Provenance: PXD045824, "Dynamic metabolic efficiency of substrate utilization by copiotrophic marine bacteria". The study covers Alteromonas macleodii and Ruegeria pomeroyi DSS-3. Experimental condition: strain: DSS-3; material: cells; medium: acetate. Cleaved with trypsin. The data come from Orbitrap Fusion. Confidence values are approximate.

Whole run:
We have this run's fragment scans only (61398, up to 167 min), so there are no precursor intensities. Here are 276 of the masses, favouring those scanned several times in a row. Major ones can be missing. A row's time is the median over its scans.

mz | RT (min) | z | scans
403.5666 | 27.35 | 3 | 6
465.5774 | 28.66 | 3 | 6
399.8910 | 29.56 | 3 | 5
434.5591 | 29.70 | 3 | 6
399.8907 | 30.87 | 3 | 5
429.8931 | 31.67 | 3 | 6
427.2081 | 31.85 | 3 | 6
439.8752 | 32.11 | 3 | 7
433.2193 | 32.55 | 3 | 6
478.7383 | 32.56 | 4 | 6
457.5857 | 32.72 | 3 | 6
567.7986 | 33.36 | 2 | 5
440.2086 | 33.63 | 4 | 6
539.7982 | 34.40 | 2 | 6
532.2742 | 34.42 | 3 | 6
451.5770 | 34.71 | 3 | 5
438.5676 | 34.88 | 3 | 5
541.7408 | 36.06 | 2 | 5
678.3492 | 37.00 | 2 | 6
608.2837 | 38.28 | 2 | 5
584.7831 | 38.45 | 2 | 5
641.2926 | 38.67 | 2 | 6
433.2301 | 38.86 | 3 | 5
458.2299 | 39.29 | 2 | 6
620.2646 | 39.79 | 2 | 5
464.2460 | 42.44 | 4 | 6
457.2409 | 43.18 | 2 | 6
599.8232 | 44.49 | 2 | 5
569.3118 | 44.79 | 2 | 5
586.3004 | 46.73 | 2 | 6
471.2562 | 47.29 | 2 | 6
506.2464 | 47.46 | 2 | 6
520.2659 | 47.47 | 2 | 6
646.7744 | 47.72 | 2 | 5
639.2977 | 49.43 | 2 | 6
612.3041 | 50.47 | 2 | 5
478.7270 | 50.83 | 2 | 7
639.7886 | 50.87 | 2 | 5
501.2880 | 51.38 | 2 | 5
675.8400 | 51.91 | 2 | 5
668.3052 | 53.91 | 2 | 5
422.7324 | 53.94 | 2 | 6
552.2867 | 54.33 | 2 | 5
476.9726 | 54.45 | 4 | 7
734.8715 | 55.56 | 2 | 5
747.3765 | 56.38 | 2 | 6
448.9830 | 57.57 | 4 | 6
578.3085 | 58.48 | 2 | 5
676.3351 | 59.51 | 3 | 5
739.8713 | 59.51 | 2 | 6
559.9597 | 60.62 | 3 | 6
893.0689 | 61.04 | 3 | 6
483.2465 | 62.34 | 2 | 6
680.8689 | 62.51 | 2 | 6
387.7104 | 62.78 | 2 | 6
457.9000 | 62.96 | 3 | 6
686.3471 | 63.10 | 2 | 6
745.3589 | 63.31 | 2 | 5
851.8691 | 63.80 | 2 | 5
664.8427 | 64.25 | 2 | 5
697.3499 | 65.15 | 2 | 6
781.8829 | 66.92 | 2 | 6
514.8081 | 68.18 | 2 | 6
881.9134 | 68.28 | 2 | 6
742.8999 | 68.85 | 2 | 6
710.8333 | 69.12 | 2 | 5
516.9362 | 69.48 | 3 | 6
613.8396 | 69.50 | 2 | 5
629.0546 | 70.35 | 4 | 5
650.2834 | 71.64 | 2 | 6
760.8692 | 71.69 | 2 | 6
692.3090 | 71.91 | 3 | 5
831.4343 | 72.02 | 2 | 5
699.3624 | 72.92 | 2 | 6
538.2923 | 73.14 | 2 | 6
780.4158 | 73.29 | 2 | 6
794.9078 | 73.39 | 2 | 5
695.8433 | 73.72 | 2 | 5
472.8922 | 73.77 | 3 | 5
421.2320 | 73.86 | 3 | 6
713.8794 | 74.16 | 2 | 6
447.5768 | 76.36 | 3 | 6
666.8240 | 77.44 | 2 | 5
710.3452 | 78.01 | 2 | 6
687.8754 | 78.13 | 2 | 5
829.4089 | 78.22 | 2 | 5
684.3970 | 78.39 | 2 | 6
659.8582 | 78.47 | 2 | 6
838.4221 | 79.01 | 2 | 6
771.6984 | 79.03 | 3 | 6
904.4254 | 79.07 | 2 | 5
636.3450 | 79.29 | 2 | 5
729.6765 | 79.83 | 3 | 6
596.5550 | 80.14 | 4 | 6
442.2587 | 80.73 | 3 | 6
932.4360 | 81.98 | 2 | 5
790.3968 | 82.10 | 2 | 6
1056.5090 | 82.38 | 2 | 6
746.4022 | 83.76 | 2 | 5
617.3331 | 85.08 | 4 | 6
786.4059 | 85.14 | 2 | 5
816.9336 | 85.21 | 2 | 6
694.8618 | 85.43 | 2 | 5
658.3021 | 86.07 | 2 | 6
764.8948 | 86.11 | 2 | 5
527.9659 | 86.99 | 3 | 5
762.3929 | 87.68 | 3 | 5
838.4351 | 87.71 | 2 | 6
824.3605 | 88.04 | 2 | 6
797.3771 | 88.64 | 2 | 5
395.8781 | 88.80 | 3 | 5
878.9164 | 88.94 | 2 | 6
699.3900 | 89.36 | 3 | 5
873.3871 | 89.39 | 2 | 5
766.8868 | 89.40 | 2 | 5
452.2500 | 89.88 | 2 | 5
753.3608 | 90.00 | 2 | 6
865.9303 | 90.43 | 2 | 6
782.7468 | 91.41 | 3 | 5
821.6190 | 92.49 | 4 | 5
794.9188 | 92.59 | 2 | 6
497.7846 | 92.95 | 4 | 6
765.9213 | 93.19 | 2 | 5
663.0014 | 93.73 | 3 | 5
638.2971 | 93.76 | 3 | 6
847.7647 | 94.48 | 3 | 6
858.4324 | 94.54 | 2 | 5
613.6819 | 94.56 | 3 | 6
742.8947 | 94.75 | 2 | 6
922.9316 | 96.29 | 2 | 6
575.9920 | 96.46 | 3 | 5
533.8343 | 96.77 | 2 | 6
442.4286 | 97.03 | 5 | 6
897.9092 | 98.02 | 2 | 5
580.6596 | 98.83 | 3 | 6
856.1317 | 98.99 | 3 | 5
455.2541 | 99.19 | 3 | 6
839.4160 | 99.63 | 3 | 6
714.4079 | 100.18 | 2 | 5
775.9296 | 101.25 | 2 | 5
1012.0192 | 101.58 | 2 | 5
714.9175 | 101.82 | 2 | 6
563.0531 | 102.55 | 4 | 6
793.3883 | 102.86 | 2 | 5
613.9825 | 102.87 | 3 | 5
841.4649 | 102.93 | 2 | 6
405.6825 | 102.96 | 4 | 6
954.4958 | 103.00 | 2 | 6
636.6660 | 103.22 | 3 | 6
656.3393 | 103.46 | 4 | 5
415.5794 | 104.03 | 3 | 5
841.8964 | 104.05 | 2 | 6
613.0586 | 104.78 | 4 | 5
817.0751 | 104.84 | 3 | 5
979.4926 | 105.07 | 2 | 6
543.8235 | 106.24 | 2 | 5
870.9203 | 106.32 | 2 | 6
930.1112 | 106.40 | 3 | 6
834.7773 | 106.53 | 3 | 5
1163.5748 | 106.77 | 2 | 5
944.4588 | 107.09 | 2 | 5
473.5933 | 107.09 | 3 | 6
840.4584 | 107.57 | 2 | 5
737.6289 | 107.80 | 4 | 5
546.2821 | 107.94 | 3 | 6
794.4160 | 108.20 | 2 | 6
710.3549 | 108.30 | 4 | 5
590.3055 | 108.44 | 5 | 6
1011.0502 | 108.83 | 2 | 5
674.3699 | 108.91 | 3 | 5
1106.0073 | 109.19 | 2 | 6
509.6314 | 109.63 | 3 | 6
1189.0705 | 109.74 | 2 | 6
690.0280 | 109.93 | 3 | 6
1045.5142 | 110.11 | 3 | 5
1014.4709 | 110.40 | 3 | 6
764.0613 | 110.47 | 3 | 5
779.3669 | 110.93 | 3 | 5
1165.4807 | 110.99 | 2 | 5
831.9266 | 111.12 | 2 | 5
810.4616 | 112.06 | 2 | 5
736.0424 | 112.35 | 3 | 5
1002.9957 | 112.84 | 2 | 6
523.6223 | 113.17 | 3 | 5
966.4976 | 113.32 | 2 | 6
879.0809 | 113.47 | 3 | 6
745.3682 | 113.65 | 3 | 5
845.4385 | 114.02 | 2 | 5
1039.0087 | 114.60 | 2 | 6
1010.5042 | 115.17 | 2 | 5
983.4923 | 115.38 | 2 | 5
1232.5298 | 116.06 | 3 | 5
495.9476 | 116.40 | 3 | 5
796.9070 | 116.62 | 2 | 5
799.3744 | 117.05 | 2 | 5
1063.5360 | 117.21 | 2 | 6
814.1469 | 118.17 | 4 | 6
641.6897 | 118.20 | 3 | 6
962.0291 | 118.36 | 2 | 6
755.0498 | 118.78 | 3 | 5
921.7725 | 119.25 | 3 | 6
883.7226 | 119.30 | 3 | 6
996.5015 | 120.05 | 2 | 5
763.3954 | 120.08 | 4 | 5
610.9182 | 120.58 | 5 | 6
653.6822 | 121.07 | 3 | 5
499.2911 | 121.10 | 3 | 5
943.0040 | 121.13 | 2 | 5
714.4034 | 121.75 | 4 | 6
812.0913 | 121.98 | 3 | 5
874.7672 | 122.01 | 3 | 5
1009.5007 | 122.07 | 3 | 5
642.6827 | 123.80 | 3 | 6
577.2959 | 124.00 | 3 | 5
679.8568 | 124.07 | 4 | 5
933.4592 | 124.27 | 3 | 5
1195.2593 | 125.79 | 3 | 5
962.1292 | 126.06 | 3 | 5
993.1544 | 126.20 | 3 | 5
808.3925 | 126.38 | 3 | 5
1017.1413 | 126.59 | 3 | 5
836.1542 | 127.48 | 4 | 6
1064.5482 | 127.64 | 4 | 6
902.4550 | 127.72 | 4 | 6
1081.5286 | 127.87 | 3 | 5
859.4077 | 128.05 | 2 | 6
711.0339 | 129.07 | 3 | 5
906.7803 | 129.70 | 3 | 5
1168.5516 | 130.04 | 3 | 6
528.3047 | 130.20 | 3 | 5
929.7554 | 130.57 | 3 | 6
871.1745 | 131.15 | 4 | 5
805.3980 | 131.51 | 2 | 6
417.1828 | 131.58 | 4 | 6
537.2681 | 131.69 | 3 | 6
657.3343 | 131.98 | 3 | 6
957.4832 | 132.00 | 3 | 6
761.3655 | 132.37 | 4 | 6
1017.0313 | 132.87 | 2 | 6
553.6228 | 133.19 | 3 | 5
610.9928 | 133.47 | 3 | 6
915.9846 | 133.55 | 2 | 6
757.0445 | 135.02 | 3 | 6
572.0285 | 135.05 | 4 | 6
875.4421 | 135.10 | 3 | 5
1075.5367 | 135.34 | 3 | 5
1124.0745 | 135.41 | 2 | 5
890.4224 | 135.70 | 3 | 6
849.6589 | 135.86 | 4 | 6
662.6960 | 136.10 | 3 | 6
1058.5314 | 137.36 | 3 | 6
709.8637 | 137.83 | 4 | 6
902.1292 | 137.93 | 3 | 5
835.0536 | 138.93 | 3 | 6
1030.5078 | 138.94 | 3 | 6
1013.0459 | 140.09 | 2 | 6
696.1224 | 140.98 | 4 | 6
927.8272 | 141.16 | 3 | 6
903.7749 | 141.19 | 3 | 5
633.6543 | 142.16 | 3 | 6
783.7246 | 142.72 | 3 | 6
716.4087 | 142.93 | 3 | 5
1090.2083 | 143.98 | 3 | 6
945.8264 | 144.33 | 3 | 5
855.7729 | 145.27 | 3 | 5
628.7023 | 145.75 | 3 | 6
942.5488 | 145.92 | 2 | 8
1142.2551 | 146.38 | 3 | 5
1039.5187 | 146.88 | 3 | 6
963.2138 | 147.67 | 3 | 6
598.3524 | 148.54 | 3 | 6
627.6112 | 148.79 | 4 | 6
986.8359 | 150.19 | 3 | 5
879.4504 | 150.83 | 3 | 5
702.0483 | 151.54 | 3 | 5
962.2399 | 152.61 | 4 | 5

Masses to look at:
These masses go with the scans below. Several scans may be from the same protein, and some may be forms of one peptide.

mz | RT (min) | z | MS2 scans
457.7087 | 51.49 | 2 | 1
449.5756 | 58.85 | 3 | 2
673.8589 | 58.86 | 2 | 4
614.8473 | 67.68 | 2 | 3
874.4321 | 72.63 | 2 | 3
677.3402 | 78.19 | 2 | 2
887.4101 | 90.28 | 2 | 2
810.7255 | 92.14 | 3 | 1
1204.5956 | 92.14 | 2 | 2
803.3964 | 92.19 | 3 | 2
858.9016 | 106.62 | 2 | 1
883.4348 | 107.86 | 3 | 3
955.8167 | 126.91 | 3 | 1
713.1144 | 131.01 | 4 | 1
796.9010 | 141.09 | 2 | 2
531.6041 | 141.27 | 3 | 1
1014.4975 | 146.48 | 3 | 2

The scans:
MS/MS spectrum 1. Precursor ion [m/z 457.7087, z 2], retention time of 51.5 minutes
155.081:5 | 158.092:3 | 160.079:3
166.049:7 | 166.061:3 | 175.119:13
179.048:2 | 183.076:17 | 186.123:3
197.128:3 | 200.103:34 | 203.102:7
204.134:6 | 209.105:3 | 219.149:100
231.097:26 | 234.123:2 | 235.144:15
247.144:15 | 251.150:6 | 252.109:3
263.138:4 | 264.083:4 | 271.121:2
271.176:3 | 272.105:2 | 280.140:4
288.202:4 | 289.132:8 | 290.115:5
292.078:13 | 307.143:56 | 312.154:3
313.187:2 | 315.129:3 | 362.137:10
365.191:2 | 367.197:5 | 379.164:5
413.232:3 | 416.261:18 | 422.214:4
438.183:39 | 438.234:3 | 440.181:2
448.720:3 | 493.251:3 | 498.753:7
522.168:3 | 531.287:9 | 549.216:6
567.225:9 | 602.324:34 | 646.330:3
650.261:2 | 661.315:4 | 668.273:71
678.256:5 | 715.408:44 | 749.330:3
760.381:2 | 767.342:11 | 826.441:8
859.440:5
Proposed peptides:
1) FVTEMC[Carbamidomethyl]K - near certain
Labelled peaks:
* 219.149 = a2
* 668.273 = y5
* 307.143 = y2
* 438.183 = y3
* 231.097 = TE internal
* 247.144 = b2
* 292.078 = MC[Carbamidomethyl] internal
* 767.342 = y6
* 362.137 = TEM internal
* 567.225 = y4
* 289.132 = y2-18
* 203.102 = TE-28 internal
* 549.216 = y4-18
* 290.115 = y2-17
* 264.083 = MC[Carbamidomethyl]-28 internal
* 749.330 = y6-18
* 522.168 = TEMC[Carbamidomethyl] internal
* 650.261 = y5-18

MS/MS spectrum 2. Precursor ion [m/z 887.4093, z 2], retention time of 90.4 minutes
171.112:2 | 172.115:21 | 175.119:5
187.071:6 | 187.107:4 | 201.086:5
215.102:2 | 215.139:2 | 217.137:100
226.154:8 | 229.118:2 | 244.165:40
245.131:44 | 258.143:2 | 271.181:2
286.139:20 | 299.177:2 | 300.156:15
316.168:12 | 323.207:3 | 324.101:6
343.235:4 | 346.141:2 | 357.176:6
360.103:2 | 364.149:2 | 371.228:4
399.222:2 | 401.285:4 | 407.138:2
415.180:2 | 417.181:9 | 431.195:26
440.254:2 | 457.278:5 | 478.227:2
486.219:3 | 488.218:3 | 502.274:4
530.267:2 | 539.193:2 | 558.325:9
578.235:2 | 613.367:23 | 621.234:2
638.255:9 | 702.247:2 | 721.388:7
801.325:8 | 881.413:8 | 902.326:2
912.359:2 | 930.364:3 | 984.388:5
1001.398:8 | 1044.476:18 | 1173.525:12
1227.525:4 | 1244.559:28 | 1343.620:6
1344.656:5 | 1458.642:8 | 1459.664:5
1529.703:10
Proposed peptides:
1) MIADVAEYC[Carbamidomethyl]YTNVPK - near certain
Labelled peaks:
* 217.137 = a2
* 245.131 = b2
* 244.165 = y2
* 1244.559 = y10
* 431.195 = b4
* 286.139 = ADV internal
* 1044.476 = y8
* 300.156 = IAD internal
* 1173.525 = y9
* 316.168 = b3
* 1529.703 = y13
* 558.325 = y5
* 881.413 = y7
* 226.154 = y2-18
* 1458.642 = y12
* 721.388 = y6
* 324.101 = YC[Carbamidomethyl] internal
* 357.176 = ADVA internal
* 187.071 = AD internal
* 1343.620 = y11
* 457.278 = y4
* 201.086 = AE internal
* 343.235 = y3
* 1227.525 = y10-17
* 187.107 = DV-28 internal
* 415.180 = DVAE internal
* 364.149 = AEY internal
* 399.222 = IADV internal
* 539.193 = C[Carbamidomethyl]YTN internal
* 478.227 = YTNV internal
* 346.141 = AEY-18 internal
* 440.254 = y4-17
* 171.112 = VA internal
* 215.102 = DV internal
* 530.267 = b5

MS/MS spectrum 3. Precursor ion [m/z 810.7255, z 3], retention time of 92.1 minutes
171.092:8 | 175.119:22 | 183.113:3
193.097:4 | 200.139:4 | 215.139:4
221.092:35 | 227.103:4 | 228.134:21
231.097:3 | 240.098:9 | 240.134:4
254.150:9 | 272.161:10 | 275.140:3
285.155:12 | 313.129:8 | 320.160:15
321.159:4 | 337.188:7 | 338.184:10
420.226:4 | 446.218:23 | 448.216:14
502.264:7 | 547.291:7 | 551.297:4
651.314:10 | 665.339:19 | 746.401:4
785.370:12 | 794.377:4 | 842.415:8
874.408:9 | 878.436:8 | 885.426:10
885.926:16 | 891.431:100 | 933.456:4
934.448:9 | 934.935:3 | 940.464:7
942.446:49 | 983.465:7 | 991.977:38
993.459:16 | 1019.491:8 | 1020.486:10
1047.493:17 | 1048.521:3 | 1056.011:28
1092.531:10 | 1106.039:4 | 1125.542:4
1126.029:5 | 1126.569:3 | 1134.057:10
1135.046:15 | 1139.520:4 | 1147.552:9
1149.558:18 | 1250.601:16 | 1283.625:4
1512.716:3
Proposed peptides:
1) YGVQVNSLGLTEQQPENNVYR and a sodium ion in place of a proton (+21.982 Da), position not fixed by the fragments - very likely
Labelled peaks:
* 891.431 = y7
* 942.446 = y16^2
* 991.977 = y17^2
* 221.092 = b2
* 1056.011 = y18^2
* 446.218 = y7^2
* 175.119 = y1
* 228.134 = VQ internal
* 665.339 = y5
* 1047.493 = y18-17^2
* 885.926 = y15^2 M+1
* 320.160 = b3
* 448.216 = b4
* 785.370 = y13^2
* 285.155 = GVQ internal
* 1020.486 = y8 M+1
* 885.426 = y15^2
* 1134.057 = y20^2
* 272.161 = GLT internal
* 338.184 = y2
* 874.408 = y7-17
* 254.150 = GLT-18 internal
* 1147.552 = y9
* 1019.491 = y8
* 983.465 = y17-17^2
* 547.291 = b5
* 420.226 = y3-17
* 1283.625 = b12
* 794.377 = y6
* 1125.542 = y20-17^2
* 321.159 = y2-17
* 200.139 = VQ-28 internal
* 215.139 = LT internal
* 227.103 = PE internal
* 193.097 = a2
* 551.297 = y4
* 933.456 = y16-18^2
* 1512.716 = y12

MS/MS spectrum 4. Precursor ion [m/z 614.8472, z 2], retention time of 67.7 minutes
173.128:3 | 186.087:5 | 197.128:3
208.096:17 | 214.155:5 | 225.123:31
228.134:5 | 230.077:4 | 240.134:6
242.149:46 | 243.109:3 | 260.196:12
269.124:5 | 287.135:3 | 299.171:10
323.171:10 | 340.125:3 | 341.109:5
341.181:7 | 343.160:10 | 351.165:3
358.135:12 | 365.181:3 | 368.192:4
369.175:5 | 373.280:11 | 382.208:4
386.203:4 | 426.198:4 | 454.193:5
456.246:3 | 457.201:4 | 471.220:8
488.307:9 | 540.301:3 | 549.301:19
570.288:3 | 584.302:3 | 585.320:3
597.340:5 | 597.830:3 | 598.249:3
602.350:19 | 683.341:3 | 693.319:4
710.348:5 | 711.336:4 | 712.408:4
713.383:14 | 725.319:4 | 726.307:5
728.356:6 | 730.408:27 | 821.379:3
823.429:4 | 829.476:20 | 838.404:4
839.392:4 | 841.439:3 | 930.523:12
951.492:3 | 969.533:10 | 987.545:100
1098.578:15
Proposed peptides:
1) LQGTVQNDLIK - near certain
Labelled peaks:
* 987.545 = y9
* 242.149 = b2
* 225.123 = b2-17
* 730.408 = y6
* 829.476 = y7
* 602.350 = y5
* 549.301 = y10-18^2
* 1098.578 = y10-17
* 713.383 = y6-17
* 260.196 = y2
* 358.135 = QND internal
* 930.523 = y8
* 373.280 = y3
* 299.171 = b3
* 969.533 = y9-18
* 343.160 = NDL internal
* 488.307 = y4
* 471.220 = QNDL internal
* 214.155 = a2
* 228.134 = VQ internal
* 186.087 = QG internal
* 269.124 = QGT-18 internal
* 457.201 = VQND internal
* 386.203 = QGTV internal
* 838.404 = b8-18
* 382.208 = b4-18
* 839.392 = b8-17
* 230.077 = ND internal
* 456.246 = NDLI internal
* 243.109 = QN internal
* 585.320 = y5-17
* 951.492 = b9-18
* 287.135 = QGT internal

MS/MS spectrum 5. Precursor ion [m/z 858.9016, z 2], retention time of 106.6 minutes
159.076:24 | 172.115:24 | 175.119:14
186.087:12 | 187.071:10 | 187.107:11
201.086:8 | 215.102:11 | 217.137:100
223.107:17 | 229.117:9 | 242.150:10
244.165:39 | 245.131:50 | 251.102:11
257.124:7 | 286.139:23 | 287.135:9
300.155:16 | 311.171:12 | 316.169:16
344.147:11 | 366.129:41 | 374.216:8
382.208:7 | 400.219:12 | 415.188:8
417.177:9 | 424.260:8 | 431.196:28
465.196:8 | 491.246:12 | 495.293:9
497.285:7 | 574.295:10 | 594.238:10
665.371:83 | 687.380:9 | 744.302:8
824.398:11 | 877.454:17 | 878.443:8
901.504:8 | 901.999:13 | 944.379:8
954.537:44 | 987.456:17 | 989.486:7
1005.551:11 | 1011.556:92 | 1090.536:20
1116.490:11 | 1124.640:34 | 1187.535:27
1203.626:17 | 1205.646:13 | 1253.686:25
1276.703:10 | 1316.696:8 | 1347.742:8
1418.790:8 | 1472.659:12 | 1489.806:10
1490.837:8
Against scan 2, the neutral mass is about 57.02 Da lighter. The peaks in common include that scan's b2, b3, b4 and y2. Shifted by that mass: that scan's y7 to 824.398, y8 to 987.456, y9 to 1116.490, y10 to 1187.535, y13 to 1472.659.
Proposed peptides:
1) MIADVAEYCYTNVPK - near certain
Labelled peaks:
* 217.137 = a2
* 245.131 = b2
* 244.165 = y2
* 431.196 = b4
* 1187.535 = y10
* 286.139 = ADV internal
* 987.456 = y8
* 300.155 = IAD internal
* 316.169 = b3
* 1472.659 = y13
* 311.171 = NVP internal
* 824.398 = y7
* 1116.490 = y9

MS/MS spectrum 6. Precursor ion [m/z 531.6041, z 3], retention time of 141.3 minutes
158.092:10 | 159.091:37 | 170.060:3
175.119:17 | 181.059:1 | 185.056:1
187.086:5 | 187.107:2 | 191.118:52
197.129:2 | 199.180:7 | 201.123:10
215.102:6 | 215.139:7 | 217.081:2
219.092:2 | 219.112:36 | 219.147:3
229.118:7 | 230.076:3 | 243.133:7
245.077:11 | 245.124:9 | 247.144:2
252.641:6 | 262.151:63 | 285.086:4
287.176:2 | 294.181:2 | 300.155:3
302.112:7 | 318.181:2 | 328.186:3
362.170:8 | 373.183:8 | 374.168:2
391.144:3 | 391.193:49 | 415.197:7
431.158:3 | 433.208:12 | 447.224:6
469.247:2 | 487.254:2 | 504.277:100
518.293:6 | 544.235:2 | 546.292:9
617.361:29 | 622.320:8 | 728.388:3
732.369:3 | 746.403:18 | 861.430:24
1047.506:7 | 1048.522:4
Proposed peptides:
1) AFVDLWDEILESR - near certain
Labelled peaks:
* 504.277 = y4
* 262.151 = y2
* 191.118 = a2
* 391.193 = y3
* 159.091 = Imm-W
* 219.112 = b2
* 617.361 = y5
* 861.430 = y7
* 746.403 = y6
* 175.119 = y1
* 433.208 = b4
* 245.077 = DE internal
* 201.123 = DL-28 internal
* 158.092 = y1-17
* 245.124 = y2-17
* 546.292 = b5
* 373.183 = y3-18
* 362.170 = FVD internal
* 415.197 = b4-18
* 302.112 = WD internal
* 243.133 = EI internal
* 1047.506 = y8
* 229.118 = DL internal
* 215.139 = EI-28 internal
* 252.641 = y4^2
* 518.293 = a5
* 215.102 = VD internal
* 328.186 = VDL internal
* 732.369 = b6
* 219.147 = FV-28 internal
* 431.158 = WDE internal
* 728.388 = y6-18
* 217.081 = ES internal
* 374.168 = y3-17
* 247.144 = FV internal
* 544.235 = LWDE internal
* 318.181 = b3
* 187.107 = VD-28 internal
* 487.254 = y4-17

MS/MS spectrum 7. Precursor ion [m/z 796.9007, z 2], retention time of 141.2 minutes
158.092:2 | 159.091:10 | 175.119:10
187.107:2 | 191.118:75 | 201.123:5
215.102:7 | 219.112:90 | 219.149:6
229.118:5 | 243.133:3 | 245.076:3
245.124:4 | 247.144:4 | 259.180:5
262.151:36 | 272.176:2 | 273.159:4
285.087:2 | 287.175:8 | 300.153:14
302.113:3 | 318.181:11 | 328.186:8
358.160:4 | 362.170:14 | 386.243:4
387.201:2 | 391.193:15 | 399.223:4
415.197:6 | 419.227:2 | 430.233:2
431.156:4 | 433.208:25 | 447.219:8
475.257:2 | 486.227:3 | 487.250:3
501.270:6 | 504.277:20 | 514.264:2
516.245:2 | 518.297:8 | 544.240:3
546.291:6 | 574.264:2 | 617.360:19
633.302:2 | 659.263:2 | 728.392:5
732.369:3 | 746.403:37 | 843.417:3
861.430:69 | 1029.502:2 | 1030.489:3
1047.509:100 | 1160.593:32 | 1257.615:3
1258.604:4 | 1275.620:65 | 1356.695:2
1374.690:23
Same neutral mass as scan 6, in a different charge state and at about the same time. Shared peaks include that scan's y1, y2, y3, y4, y5, y6, y7 and y8.
Proposed peptides:
1) AFVDLWDEILESR - near certain
Labelled peaks:
* 1047.509 = y8
* 219.112 = b2
* 191.118 = a2
* 861.430 = y7
* 1275.620 = y10
* 746.403 = y6
* 262.151 = y2
* 1160.593 = y9
* 433.208 = b4
* 1374.690 = y11
* 504.277 = y4
* 617.360 = y5
* 391.193 = y3
* 362.170 = FVD internal
* 318.181 = b3
* 159.091 = Imm-W
* 175.119 = y1
* 328.186 = VDL internal
* 518.297 = a5
* 215.102 = VD internal
* 546.291 = b5
* 415.197 = b4-18
* 219.149 = FV-28 internal
* 229.118 = DL internal
* 201.123 = DL-28 internal
* 728.392 = y6-18
* 358.160 = DEI internal
* 431.156 = WDE internal
* 1258.604 = y10-17
* 247.144 = FV internal
* 245.124 = y2-17
* 544.240 = LWDE internal
* 732.369 = b6
* 302.113 = WD internal
* 243.133 = EI internal
* 1257.615 = y10-18
* 245.076 = DE internal
* 487.250 = y4-17
* 843.417 = y7-18
* 1030.489 = y8-17
* 158.092 = y1-17
* 1029.502 = y8-18
* 187.107 = VD-28 internal
* 514.264 = VDLW internal
* 475.257 = FVDL internal

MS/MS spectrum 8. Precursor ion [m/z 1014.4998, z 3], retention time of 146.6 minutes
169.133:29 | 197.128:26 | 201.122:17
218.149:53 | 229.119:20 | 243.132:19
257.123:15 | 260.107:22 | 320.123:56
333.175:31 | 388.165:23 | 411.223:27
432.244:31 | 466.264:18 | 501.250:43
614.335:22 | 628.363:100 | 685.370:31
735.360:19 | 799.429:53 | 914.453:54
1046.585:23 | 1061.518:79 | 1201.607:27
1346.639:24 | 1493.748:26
Proposed peptides:
1) MQQILAYETDLLEFGDLFDGNPVVDAK - near certain
Labelled peaks:
* 628.363 = y6
* 1061.518 = y10
* 320.123 = FGD internal
* 914.453 = y9
* 799.429 = y8
* 218.149 = y2
* 501.250 = b4
* 333.175 = y3
* 432.244 = y4
* 685.370 = b6
* 169.133 = PV-28 internal
* 411.223 = PVVD internal
* 1493.748 = y14
* 197.128 = PV internal
* 1346.639 = y13
* 388.165 = b3
* 614.335 = b5
* 260.107 = b2
* 229.119 = DL internal
* 243.132 = LE internal
* 201.122 = y2-17
* 257.123 = QQ internal

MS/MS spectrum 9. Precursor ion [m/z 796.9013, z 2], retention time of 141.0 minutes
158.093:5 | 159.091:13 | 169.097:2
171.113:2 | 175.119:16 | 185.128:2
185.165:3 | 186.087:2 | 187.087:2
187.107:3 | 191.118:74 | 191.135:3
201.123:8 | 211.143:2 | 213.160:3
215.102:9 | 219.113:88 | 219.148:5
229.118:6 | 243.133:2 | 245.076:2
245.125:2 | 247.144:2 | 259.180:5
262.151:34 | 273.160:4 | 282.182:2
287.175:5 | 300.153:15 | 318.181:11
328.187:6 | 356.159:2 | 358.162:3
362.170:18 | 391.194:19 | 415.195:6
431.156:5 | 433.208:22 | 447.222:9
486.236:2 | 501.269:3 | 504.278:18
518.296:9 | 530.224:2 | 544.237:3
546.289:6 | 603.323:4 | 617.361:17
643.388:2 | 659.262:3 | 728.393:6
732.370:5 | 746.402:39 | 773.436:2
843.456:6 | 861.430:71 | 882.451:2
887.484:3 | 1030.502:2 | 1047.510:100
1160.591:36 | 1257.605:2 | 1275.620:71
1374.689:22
The same precursor as scan 7 and at about the same time. Recurring here: that scan's y4, y5, y6, y7, y8, y9, y10 and y11.
Proposed peptides:
1) AFVDLWDEILESR - near certain
Labelled peaks:
* 1047.510 = y8
* 219.113 = b2
* 191.118 = a2
* 861.430 = y7
* 1275.620 = y10
* 746.402 = y6
* 1160.591 = y9
* 262.151 = y2
* 1374.689 = y11
* 433.208 = b4
* 391.194 = y3
* 362.170 = FVD internal
* 504.278 = y4
* 617.361 = y5
* 175.119 = y1
* 159.091 = Imm-W
* 318.181 = b3
* 518.296 = a5
* 215.102 = VD internal
* 201.123 = DL-28 internal
* 328.187 = VDL internal
* 728.393 = y6-18
* 229.118 = DL internal
* 415.195 = b4-18
* 546.289 = b5
* 219.148 = FV-28 internal
* 158.093 = y1-17
* 431.156 = WDE internal
* 732.370 = b6
* 187.107 = VD-28 internal
* 544.237 = LWDE internal
* 358.162 = DEI internal
* 245.076 = DE internal
* 1257.605 = y10-18
* 247.144 = FV internal
* 245.125 = y2-17
* 530.224 = DLWD internal
* 243.133 = EI internal

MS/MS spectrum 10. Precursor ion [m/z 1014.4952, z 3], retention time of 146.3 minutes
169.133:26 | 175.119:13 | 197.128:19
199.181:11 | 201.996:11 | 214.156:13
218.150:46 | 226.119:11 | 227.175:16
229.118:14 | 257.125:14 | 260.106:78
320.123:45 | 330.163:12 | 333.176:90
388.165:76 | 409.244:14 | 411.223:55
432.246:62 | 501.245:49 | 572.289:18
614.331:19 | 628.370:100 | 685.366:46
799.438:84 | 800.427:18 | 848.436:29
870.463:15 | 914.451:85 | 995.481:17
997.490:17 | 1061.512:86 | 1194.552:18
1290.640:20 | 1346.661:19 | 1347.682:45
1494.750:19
The same precursor as scan 8 and at about the same time. The peaks in common include that scan's y2, y3, y4, y6, y8, y9, y10 and y13.
Proposed peptides:
1) MQQILAYETDLLEFGDLFDGNPVVDAK - near certain
Labelled peaks:
* 628.370 = y6
* 333.176 = y3
* 1061.512 = y10
* 914.451 = y9
* 799.438 = y8
* 260.106 = b2
* 388.165 = b3
* 432.246 = y4
* 411.223 = PVVD internal
* 501.245 = b4
* 685.366 = b6
* 218.150 = y2
* 320.123 = FGD internal
* 848.436 = b7
* 169.133 = PV-28 internal
* 1346.661 = y13
* 614.331 = b5
* 197.128 = PV internal
* 227.175 = IL internal
* 229.118 = DL internal
* 257.125 = QQ internal
* 330.163 = TDL internal
* 199.181 = IL-28 internal

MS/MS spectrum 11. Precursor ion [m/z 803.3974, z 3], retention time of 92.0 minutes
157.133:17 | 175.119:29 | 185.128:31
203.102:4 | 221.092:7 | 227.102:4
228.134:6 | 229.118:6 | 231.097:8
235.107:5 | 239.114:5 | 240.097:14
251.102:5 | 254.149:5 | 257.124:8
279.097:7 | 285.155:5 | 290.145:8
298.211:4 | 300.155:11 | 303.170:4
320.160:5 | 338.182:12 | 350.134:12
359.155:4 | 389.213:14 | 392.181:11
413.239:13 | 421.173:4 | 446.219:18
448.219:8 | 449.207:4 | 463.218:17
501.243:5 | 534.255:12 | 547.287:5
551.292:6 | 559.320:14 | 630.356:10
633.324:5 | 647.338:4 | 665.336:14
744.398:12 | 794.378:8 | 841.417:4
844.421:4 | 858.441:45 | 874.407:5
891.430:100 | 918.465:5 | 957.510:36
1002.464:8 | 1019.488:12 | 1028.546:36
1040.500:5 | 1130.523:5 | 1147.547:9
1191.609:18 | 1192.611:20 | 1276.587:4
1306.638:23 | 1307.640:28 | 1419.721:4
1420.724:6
Compared with scan 3, this peptide measures about 21.98 Da lighter. Recurring here: that scan's y2, y4, y5, y6, y7, y7^2, y8 and y9.
Proposed peptides:
1) YGVQVNSLGLTEQQPENNVYR - near certain
Labelled peaks:
* 891.430 = y7
* 175.119 = y1
* 446.219 = y7^2
* 665.336 = y5
* 1019.488 = y8
* 338.182 = y2
* 1147.547 = y9
* 794.378 = y6
* 1002.464 = y8-17
* 448.219 = b4
* 221.092 = b2
* 551.292 = y4
* 320.160 = b3
* 1130.523 = y9-17
* 918.465 = b9
* 874.407 = y7-17
* 285.155 = GVQ internal
* 501.243 = y8-18^2
* 547.287 = b5
* 359.155 = TEQ internal
* 1276.587 = y10
* 844.421 = b8-17
Likely co-fragmented peptide: LAIDYAVNNAGIVDR, charge 2, m/z 802.42; its peaks: b2 185.128, y2 290.145, b3 298.211, y3 389.213, b4 413.239, y5 559.320, y6 630.356, b6 647.338, y7 744.398, y8 858.441, y9 957.510, y10 1028.546, y11 1191.609, y12 1306.638, y13 1419.721

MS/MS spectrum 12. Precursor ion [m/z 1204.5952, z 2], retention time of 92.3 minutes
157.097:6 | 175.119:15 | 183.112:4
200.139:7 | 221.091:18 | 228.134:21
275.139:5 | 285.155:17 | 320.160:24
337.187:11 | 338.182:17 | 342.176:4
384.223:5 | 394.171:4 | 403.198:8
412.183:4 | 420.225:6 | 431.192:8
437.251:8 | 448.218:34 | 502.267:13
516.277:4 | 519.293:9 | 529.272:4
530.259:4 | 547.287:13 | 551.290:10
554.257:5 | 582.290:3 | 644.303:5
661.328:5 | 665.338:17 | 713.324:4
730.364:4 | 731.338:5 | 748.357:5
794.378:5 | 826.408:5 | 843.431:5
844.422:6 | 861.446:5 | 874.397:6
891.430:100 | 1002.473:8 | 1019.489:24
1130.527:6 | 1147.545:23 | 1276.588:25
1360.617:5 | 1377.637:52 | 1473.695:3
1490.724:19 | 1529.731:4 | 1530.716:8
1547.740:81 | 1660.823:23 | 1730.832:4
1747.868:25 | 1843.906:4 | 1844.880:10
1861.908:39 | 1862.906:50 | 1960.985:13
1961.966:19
The same neutral mass as scan 11, in a different charge state and at about the same time. Shared peaks include that scan's y2, y4, y5, y6, y7, y8, y9 and y10.
Proposed peptides:
1) YGVQVNSLGLTEQQPENNVYR - near certain
Labelled peaks:
* 891.430 = y7
* 1547.740 = y13
* 1377.637 = y11
* 1862.906 = y16 M+1
* 1861.908 = y16
* 448.218 = b4
* 1747.868 = y15
* 1276.588 = y10
* 1019.489 = y8
* 320.160 = b3
* 1147.545 = y9
* 1660.823 = y14
* 228.134 = VQ internal
* 1490.724 = y12
* 221.091 = b2
* 285.155 = GVQ internal
* 338.182 = y2
* 665.338 = y5
* 175.119 = y1
* 1960.985 = y17
* 547.287 = b5
* 1844.880 = y16-17
* 551.290 = y4
* 519.293 = a5
* 431.192 = b4-17
* 437.251 = y3
* 1530.716 = y13-17
* 1002.473 = y8-17
* 200.139 = VQ-28 internal
* 1130.527 = y9-17
* 874.397 = y7-17
* 157.097 = GV internal
* 844.422 = b8-17
* 420.225 = y3-17
* 384.223 = GVQV internal
* 644.303 = b6-17
* 1360.617 = y11-17
* 661.328 = b6
* 748.357 = b7
* 794.378 = y6
* 861.446 = b8
* 731.338 = b7-17
* 843.431 = b8-18
* 554.257 = PENNV internal
* 342.176 = QVN internal
* 1529.731 = y13-18
* 1730.832 = y15-17
* 529.272 = b5-18
* 1843.906 = y16-18
* 530.259 = b5-17
* 1473.695 = y12-17

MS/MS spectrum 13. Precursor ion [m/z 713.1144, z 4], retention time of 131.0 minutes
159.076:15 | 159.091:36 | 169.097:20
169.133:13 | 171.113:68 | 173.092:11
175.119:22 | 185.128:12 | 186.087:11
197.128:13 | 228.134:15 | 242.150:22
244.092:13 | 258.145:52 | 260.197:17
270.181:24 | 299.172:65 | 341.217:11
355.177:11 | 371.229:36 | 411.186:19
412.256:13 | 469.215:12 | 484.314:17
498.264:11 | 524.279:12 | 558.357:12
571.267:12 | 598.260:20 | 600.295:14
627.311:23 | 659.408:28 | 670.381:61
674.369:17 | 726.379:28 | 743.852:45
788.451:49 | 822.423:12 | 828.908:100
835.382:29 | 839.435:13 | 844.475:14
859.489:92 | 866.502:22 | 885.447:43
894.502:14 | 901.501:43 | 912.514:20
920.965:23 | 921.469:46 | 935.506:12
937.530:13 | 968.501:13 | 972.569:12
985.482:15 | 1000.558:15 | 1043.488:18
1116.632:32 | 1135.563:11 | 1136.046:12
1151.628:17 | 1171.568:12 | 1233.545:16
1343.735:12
Proposed peptides:
1) AVQLPAWNEALGLPRPWDQQWSMR - near certain
Labelled peaks:
* 828.908 = y13^2
* 171.113 = b2
* 299.172 = b3
* 921.469 = y15^2 M+1
* 743.852 = y11^2
* 885.447 = y14^2
* 159.091 = Imm-W
* 835.382 = y6
* 920.965 = y15^2
* 242.150 = ALG internal
* 175.119 = y1
* 598.260 = PAWNE internal
* 1233.545 = y9
* 985.482 = y16^2
* 412.256 = b4
* 469.215 = PAWN internal
* 1135.563 = y18^2
* 355.177 = PAW internal
Likely co-fragmented peptide: AVVAGEYDHLPEGAFYMVGGIDEVIAK, charge 4, m/z 713.35; its peaks: b3 270.181, b4 341.217, y6 674.369, y8 844.475, y9 901.501

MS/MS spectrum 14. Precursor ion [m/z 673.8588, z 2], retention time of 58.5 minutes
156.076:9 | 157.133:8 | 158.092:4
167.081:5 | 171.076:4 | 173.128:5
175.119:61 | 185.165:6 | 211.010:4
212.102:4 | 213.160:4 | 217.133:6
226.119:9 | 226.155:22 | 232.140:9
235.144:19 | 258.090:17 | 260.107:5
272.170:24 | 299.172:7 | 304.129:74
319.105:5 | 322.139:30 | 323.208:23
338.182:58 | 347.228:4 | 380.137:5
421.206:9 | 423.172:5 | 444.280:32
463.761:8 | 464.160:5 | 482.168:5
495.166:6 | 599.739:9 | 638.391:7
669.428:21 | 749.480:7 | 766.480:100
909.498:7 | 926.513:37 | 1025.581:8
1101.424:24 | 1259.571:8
Proposed peptides:
1) GTYVC[Carbamidomethyl]PPKPSLK - near certain
Labelled peaks:
* 766.480 = y7
* 304.129 = b3-18
* 926.513 = y8
* 444.280 = y4
* 322.139 = b3
* 323.208 = PPK internal
* 226.155 = PK internal
* 669.428 = y6
* 258.090 = C[Carbamidomethyl]P internal
* 421.206 = b4
* 463.761 = y8^2
* 1025.581 = y9
* 260.107 = VC[Carbamidomethyl] internal
* 423.172 = YVC[Carbamidomethyl] internal
* 347.228 = y3

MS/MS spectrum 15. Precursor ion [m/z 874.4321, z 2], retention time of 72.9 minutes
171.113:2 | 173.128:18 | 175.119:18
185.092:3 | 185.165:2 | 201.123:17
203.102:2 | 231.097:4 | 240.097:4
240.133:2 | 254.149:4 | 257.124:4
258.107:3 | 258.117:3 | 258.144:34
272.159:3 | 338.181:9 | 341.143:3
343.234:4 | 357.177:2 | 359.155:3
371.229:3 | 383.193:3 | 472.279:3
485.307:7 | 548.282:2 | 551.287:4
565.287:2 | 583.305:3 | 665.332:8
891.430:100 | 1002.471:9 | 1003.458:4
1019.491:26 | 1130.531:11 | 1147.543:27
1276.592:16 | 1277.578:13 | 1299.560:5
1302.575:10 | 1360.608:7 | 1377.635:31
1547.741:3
Relative to scan 11, this peptide measures about 660.32 Da lighter. Shared peaks include that scan's y1, y2, y4, y5, y7, y8, y9 and y10. Moved by the same mass: that scan's b9 to 258.144 (b3 here).
Proposed peptides:
1) SLGLTEQQPENNVYR - near certain
Labelled peaks:
* 891.430 = y7
* 258.144 = b3
* 1377.635 = y11
* 1147.543 = y9
* 1019.491 = y8
* 173.128 = a2
* 175.119 = y1
* 201.123 = b2
* 1276.592 = y10
* 1130.531 = y9-17
* 1002.471 = y8-17
* 338.181 = y2
* 665.332 = y5
* 1360.608 = y11-17
* 257.124 = QQ internal
* 240.097 = EQ-18 internal
* 231.097 = TE internal
* 551.287 = y4
* 254.149 = GLT-18 internal
* 343.234 = a4
* 371.229 = b4
* 272.159 = GLT internal
* 1547.741 = y13
* 472.279 = b5
* 359.155 = TEQ internal
* 258.107 = EQ internal
* 341.143 = PEN internal
* 583.305 = b6-18
* 240.133 = b3-18
* 171.113 = LG internal
* 203.102 = TE-28 internal

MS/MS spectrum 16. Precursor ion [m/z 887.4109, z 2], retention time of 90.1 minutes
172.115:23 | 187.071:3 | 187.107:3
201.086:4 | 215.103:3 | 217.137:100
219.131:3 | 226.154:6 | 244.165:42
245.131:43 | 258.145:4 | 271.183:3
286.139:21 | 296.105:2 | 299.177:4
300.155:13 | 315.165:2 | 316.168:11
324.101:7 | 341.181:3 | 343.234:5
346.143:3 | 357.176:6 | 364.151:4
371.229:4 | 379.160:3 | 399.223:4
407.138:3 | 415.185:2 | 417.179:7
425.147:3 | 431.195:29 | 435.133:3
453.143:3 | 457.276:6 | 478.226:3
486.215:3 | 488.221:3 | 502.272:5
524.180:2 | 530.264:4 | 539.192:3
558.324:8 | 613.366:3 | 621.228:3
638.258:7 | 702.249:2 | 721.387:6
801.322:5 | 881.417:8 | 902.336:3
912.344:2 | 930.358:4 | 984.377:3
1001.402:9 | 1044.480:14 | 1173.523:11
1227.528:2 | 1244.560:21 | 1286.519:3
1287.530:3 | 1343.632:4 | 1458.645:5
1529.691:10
The same precursor as scan 2 and at about the same time. Shared peaks include scan 2's y6, y7, y8, y9, y10, y11, y12 and y13.
Proposed peptides:
1) MIADVAEYC[Carbamidomethyl]YTNVPK - near certain
Labelled peaks:
* 217.137 = a2
* 245.131 = b2
* 244.165 = y2
* 431.195 = b4
* 1244.560 = y10
* 286.139 = ADV internal
* 1044.480 = y8
* 300.155 = IAD internal
* 1173.523 = y9
* 316.168 = b3
* 1529.691 = y13
* 881.417 = y7
* 558.324 = y5
* 324.101 = YC[Carbamidomethyl] internal
* 357.176 = ADVA internal
* 226.154 = y2-18
* 721.387 = y6
* 457.276 = y4
* 1458.645 = y12
* 343.234 = y3
* 502.272 = a5
* 1343.632 = y11
* 530.264 = b5
* 399.223 = IADV internal
* 201.086 = AE internal
* 364.151 = AEY internal
* 539.192 = C[Carbamidomethyl]YTN internal
* 187.071 = AD internal
* 435.133 = EYC[Carbamidomethyl]-18 internal
* 187.107 = DV-28 internal
* 478.226 = YTNV internal
* 215.103 = DV internal
* 379.160 = YTN internal
* 453.143 = EYC[Carbamidomethyl] internal
* 425.147 = C[Carbamidomethyl]YT internal
* 407.138 = C[Carbamidomethyl]YT-18 internal
* 524.180 = AEYC[Carbamidomethyl] internal
* 296.105 = YC[Carbamidomethyl]-28 internal
* 1227.528 = y10-17
* 415.185 = DVAE internal
* 315.165 = TNV internal

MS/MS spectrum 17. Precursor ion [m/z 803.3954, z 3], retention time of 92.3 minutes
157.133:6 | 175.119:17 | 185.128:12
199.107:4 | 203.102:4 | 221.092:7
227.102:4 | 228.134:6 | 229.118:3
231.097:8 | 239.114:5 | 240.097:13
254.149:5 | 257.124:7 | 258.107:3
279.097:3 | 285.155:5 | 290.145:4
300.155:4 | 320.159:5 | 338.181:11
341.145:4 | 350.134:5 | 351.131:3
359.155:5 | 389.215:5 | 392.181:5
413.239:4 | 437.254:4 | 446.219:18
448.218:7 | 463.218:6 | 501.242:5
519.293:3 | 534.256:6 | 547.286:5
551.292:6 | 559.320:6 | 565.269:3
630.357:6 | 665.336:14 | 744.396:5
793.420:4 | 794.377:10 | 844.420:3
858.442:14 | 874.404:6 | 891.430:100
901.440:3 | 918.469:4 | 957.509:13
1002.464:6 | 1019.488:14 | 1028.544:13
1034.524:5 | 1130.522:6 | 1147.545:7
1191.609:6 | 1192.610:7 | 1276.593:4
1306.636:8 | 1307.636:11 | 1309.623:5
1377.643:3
Same precursor as scan 11 and at about the same time. Shared peaks include scan 11's y4, y5, y6, y7, y7^2, y8, y9 and y10.
Proposed peptides:
1) YGVQVNSLGLTEQQPENNVYR - near certain
Labelled peaks:
* 891.430 = y7
* 446.219 = y7^2
* 175.119 = y1
* 1019.488 = y8
* 665.336 = y5
* 240.097 = EQ-18 internal
* 338.181 = y2
* 794.377 = y6
* 231.097 = TE internal
* 1147.545 = y9
* 448.218 = b4
* 257.124 = QQ internal
* 221.092 = b2
* 1002.464 = y8-17
* 874.404 = y7-17
* 551.292 = y4
* 228.134 = VQ internal
* 1130.522 = y9-17
* 547.286 = b5
* 359.155 = TEQ internal
* 320.159 = b3
* 285.155 = GVQ internal
* 501.242 = y8-18^2
* 918.469 = b9
* 227.102 = PE internal
* 1276.593 = y10
* 341.145 = PEN internal
* 437.254 = y3
* 199.107 = PE-28 internal
* 203.102 = TE-28 internal
* 519.293 = a5
* 258.107 = EQ internal
* 565.269 = y9-18^2
* 1377.643 = y11
* 844.420 = b8-17
* 901.440 = b9-17
Likely co-fragmented peptide: LAIDYAVNNAGIVDR, charge 2, m/z 802.42; its peaks: b2 185.128, y2 290.145, y3 389.215, b4 413.239, y5 559.320, y6 630.357, y7 744.396, y8 858.442, y9 957.509, y10 1028.544, y11 1191.609, y12 1306.636

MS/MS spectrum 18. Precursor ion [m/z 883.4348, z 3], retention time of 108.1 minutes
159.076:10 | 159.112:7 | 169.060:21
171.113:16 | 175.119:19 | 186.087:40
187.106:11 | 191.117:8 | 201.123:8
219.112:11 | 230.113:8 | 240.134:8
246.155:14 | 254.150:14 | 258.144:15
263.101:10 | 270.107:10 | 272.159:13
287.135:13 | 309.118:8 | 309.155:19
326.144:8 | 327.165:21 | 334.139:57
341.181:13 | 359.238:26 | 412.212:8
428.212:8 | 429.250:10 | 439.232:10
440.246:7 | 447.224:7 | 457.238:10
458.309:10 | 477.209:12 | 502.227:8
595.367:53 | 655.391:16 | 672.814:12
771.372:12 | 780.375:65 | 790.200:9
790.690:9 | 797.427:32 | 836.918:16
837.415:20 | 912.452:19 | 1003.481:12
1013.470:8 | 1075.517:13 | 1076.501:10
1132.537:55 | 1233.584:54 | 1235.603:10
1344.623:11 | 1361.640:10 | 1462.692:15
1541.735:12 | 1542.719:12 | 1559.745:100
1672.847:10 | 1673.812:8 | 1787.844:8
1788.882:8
Proposed peptides:
1) GQTGLSVAFDLPTQTGYDSDHVLAR - near certain
Labelled peaks:
* 1559.745 = y14
* 780.375 = y14^2
* 334.139 = AFD internal
* 1132.537 = y10
* 1233.584 = y11
* 595.367 = y5
* 186.087 = b2
* 797.427 = y7
* 359.238 = y3
* 169.060 = b2-17
* 327.165 = PTQ internal
* 837.415 = y15^2 M+1
* 912.452 = y8
* 175.119 = y1
* 309.155 = PTQ-18 internal
* 171.113 = GL internal
* 836.918 = y15^2
* 258.144 = GLS internal
* 1462.692 = y13
* 246.155 = y2
* 254.150 = TGL-18 internal
* 1075.517 = y9
* 287.135 = b3
* 272.159 = TGL internal
* 1542.719 = y14-17
* 771.372 = y14-18^2
* 1541.735 = y14-18
* 672.814 = y12-17^2
* 1003.481 = y18^2
* 187.106 = SV internal
* 1344.623 = y12-17
* 219.112 = AF internal
* 159.076 = TG internal
* 1361.640 = y12
* 457.238 = b5
* 263.101 = FD internal
* 439.232 = b5-18
* 270.107 = b3-17
* 458.309 = y4
* 326.144 = b4-18
* 201.123 = LS internal
* 240.134 = GLS-18 internal
* 191.117 = AF-28 internal
* 230.113 = QT internal
* 428.212 = PTQT internal
* 1787.844 = y16
* 447.224 = AFDL internal
* 159.112 = SV-28 internal

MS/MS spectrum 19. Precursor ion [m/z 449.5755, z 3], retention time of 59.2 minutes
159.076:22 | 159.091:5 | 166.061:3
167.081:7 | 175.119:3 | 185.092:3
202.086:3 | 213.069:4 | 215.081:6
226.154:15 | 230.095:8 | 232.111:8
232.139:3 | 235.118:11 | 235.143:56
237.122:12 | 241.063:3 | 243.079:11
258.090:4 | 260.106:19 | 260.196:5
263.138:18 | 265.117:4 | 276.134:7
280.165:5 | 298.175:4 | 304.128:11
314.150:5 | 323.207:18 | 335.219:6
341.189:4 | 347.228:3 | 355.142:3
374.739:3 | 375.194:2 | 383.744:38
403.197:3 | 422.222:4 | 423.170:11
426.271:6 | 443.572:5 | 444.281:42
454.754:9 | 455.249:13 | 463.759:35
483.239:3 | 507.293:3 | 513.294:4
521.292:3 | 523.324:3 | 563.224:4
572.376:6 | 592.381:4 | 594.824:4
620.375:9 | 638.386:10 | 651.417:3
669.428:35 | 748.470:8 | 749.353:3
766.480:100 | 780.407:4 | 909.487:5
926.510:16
The same neutral mass as scan 14, at another charge. Recurring here: that scan's y3, y4, y6, y7, y8 and y8^2.
Proposed peptides:
1) GTYVC[Carbamidomethyl]PPKPSLK - near certain
Labelled peaks:
* 766.480 = y7
* 235.143 = YV-28 internal
* 444.281 = y4
* 383.744 = y7^2
* 669.428 = y6
* 463.759 = y8^2
* 159.076 = b2
* 260.106 = VC[Carbamidomethyl] internal
* 263.138 = YV internal
* 323.207 = PPK internal
* 926.510 = y8
* 226.154 = PK internal
* 455.249 = y8-17^2
* 237.122 = TY-28 internal
* 304.128 = b3-18
* 423.170 = YVC[Carbamidomethyl] internal
* 620.375 = PPKPSL internal
* 454.754 = y8-18^2
* 232.111 = VC[Carbamidomethyl]-28 internal
* 230.095 = C[Carbamidomethyl]P-28 internal
* 748.470 = y7-18
* 167.081 = PS-18 internal
* 572.376 = y5
* 426.271 = y4-18
* 335.219 = y6^2
* 909.487 = y8-17
* 280.165 = PSL-18 internal
* 260.196 = y2
* 443.572 = precursor-18^3
* 258.090 = C[Carbamidomethyl]P internal
* 298.175 = PSL internal
* 513.294 = y9^2
* 594.824 = y10^2
* 265.117 = TY internal
* 563.224 = b5-18
* 483.239 = C[Carbamidomethyl]PPK internal
* 185.092 = PS internal
* 651.417 = y6-18
* 347.228 = y3
* 403.197 = b4-18
* 523.324 = PKPSL internal
* 355.142 = C[Carbamidomethyl]PP internal
* 507.293 = PPKPS internal
* 374.739 = y7-18^2

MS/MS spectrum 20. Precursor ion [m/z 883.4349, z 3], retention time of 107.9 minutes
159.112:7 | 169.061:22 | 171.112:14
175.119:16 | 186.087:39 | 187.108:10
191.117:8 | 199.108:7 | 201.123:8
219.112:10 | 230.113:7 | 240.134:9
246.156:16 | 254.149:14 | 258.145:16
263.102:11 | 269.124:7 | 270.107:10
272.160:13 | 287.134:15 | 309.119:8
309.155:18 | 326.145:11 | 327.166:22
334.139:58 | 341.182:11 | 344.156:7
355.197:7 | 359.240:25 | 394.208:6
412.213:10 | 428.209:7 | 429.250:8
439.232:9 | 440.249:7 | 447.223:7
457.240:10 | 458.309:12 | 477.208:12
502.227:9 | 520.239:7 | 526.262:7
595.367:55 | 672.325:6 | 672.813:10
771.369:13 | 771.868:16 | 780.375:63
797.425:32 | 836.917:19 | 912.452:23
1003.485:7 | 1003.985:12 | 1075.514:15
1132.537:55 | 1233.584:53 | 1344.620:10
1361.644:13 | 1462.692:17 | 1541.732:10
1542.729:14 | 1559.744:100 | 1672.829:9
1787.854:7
Same precursor as scan 18 and at about the same time. Shared peaks include scan 18's y11, y12, y13, y14, y14^2, y15^2, y16 and y18^2.
Proposed peptides:
1) GQTGLSVAFDLPTQTGYDSDHVLAR - near certain
Labelled peaks:
* 1559.744 = y14
* 780.375 = y14^2
* 334.139 = AFD internal
* 595.367 = y5
* 1132.537 = y10
* 1233.584 = y11
* 186.087 = b2
* 797.425 = y7
* 359.240 = y3
* 912.452 = y8
* 327.166 = PTQ internal
* 169.061 = b2-17
* 836.917 = y15^2
* 309.155 = PTQ-18 internal
* 1462.692 = y13
* 175.119 = y1
* 246.156 = y2
* 258.145 = GLS internal
* 771.868 = y14-17^2
* 1075.514 = y9
* 287.134 = b3
* 171.112 = GL internal
* 254.149 = TGL-18 internal
* 1542.729 = y14-17
* 771.369 = y14-18^2
* 1361.644 = y12
* 272.160 = TGL internal
* 458.309 = y4
* 1003.985 = y18^2 M+1
* 263.102 = FD internal
* 326.145 = b4-18
* 219.112 = AF internal
* 187.108 = SV internal
* 1541.732 = y14-18
* 672.813 = y12-17^2
* 270.107 = b3-17
* 457.240 = b5
* 1344.620 = y12-17
* 439.232 = b5-18
* 240.134 = GLS-18 internal
* 1672.829 = y15
* 191.117 = AF-28 internal
* 201.123 = LS internal
* 230.113 = QT internal
* 1003.485 = y18^2
* 1787.854 = y16
* 440.249 = LPTQ internal
* 269.124 = b3-18
* 526.262 = b6-18
* 344.156 = b4
* 199.108 = PT internal
* 159.112 = SV-28 internal
* 447.223 = AFDL internal
* 672.325 = y12-18^2

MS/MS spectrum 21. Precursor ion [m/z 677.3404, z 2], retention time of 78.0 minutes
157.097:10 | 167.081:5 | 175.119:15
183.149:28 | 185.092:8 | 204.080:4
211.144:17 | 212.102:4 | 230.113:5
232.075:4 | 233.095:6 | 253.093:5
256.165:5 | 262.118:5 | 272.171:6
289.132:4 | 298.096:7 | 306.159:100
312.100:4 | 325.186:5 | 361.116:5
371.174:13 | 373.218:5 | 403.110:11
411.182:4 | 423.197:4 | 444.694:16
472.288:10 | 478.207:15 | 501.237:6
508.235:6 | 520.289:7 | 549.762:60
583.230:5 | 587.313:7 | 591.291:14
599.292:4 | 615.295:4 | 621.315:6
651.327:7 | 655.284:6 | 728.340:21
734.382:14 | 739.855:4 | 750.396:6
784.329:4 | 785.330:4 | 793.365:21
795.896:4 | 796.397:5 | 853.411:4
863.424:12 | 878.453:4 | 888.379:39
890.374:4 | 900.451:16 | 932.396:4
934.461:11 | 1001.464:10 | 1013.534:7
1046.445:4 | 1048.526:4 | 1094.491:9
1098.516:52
Proposed peptides:
1) VGVPIC[Carbamidomethyl]HLGDMR - near certain
Labelled peaks:
* 306.159 = y2
* 549.762 = y9^2
* 1098.516 = y9
* 888.379 = y7
* 183.149 = PI-28 internal
* 211.144 = PI internal
* 444.694 = y7^2
* 175.119 = y1
* 478.207 = y4
* 591.291 = y5
* 371.174 = PIC[Carbamidomethyl] internal
* 1001.464 = y8
* 157.097 = b2
* 298.096 = C[Carbamidomethyl]H internal
* 501.237 = y8^2
* 621.315 = PIC[Carbamidomethyl]HL internal
* 508.235 = PIC[Carbamidomethyl]H internal
* 256.165 = b3
* 599.292 = y10^2
* 423.197 = HLGD internal
* 289.132 = y2-17
* 411.182 = IC[Carbamidomethyl]H internal
* 1048.526 = b10

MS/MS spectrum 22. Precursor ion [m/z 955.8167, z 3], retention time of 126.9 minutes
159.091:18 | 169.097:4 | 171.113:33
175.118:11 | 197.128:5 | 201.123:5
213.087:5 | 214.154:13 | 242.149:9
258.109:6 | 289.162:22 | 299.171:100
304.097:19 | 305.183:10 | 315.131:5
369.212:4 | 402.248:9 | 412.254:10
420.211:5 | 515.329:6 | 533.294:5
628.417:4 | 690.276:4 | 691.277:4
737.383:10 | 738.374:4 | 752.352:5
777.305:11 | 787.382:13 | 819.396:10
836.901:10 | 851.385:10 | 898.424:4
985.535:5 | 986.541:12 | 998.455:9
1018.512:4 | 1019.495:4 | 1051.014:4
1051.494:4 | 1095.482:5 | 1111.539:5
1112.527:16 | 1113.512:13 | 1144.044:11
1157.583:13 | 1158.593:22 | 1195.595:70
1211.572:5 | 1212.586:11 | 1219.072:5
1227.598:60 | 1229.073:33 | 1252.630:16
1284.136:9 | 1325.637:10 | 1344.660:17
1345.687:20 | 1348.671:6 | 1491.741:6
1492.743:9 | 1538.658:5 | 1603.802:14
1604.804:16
Relative to scan 13, the neutral mass is about 16.00 Da heavier. Recurring here: scan 13's b2, b3, b4 and y1. Moved by the same mass, divided by the ion's charge: that scan's y6 to 851.385, y13^2 to 836.901.
Proposed peptides:
1) AVQLPAWNEALGLPRPWDQQWSM[Oxidation]R - very likely
Labelled peaks:
* 299.171 = b3
* 1195.595 = y20-64^2
* 1227.598 = y20^2
* 171.113 = b2
* 159.091 = Imm-W
* 787.382 = y6-64
* 175.118 = y1
* 412.254 = b4
* 836.901 = y13^2
* 851.385 = y6
* 1284.136 = y21^2
* 242.149 = ALG internal
* 1219.072 = y20-17^2
* 315.131 = NEA internal

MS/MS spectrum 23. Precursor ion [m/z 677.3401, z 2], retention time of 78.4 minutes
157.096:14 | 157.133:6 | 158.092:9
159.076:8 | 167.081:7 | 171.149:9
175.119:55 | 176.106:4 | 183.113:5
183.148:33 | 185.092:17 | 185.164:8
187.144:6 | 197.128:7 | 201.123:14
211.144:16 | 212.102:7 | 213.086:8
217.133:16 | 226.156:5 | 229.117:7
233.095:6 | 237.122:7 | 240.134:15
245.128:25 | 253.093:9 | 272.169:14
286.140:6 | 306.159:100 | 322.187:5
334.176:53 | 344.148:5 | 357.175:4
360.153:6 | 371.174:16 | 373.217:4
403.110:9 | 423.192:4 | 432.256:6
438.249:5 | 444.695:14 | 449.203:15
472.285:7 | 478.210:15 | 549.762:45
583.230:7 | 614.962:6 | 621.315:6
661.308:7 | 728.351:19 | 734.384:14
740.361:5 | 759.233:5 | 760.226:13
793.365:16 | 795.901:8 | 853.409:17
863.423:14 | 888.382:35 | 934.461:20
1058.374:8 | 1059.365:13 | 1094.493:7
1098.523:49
Same precursor as scan 21 and at about the same time. Shared peaks include that scan's b2, y1, y2, y4, y7, y7^2, y9 and y9^2.
Proposed peptides:
1) VGVPIC[Carbamidomethyl]HLGDMR - near certain
Labelled peaks:
* 306.159 = y2
* 175.119 = y1
* 1098.523 = y9
* 549.762 = y9^2
* 888.382 = y7
* 728.351 = y6
* 371.174 = PIC[Carbamidomethyl] internal
* 478.210 = y4
* 157.096 = b2
* 444.695 = y7^2
* 158.092 = y1-17
* 286.140 = LGD internal
* 621.315 = PIC[Carbamidomethyl]HL internal

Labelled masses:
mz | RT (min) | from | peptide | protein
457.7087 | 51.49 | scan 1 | FVTEMC[Carbamidomethyl]K | Methylmalonyl-CoA mutase (Q5LXF8)
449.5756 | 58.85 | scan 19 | GTYVC[Carbamidomethyl]PPKPSLK | Methylmalonyl-CoA mutase (Q5LXF8)
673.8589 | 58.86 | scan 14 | GTYVC[Carbamidomethyl]PPKPSLK | Methylmalonyl-CoA mutase (Q5LXF8)
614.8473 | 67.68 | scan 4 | LQGTVQNDLIK | Methylmalonyl-CoA mutase (Q5LXF8)
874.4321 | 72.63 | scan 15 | SLGLTEQQPENNVYR | Methylmalonyl-CoA mutase (Q5LXF8)
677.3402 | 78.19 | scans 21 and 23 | VGVPIC[Carbamidomethyl]HLGDMR | Methylmalonyl-CoA mutase (Q5LXF8)
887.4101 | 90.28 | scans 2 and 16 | MIADVAEYC[Carbamidomethyl]YTNVPK | Methylmalonyl-CoA mutase (Q5LXF8)
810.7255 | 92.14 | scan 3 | YGVQVNSLGLTEQQPENNVYR with a sodium ion in place of a proton (+21.982 Da); the site is not settled | Methylmalonyl-CoA mutase (Q5LXF8)
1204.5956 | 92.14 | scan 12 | YGVQVNSLGLTEQQPENNVYR | Methylmalonyl-CoA mutase (Q5LXF8)
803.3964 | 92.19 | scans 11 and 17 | YGVQVNSLGLTEQQPENNVYR | Methylmalonyl-CoA mutase (Q5LXF8)
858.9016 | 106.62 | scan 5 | MIADVAEYCYTNVPK | Methylmalonyl-CoA mutase (Q5LXF8)
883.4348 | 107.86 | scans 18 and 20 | GQTGLSVAFDLPTQTGYDSDHVLAR | Methylmalonyl-CoA mutase (Q5LXF8)
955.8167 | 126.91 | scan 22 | AVQLPAWNEALGLPRPWDQQWSM[Oxidation]R | Methylmalonyl-CoA mutase (Q5LXF8)
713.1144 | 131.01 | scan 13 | AVQLPAWNEALGLPRPWDQQWSMR | Methylmalonyl-CoA mutase (Q5LXF8)
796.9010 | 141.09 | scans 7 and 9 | AFVDLWDEILESR | Methylmalonyl-CoA mutase (Q5LXF8)
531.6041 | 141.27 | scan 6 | AFVDLWDEILESR | Methylmalonyl-CoA mutase (Q5LXF8)
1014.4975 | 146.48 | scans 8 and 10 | MQQILAYETDLLEFGDLFDGNPVVDAK | Methylmalonyl-CoA mutase (Q5LXF8)

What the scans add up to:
- Scans 1, 2, 3, 4, 5, 6, 7, 8, 9, 10, 11, 12, 13, 14, 15, 16, 17, 18, 19, 20, 21, 22 and 23: 11 peptides of Methylmalonyl-CoA mutase (SPO0368, Q5LXF8). These scans cover residues 46-70, 76-87, 129-139, 145-171, 233-239, 242-254, 267-287 and 305-355 of its 666 residues.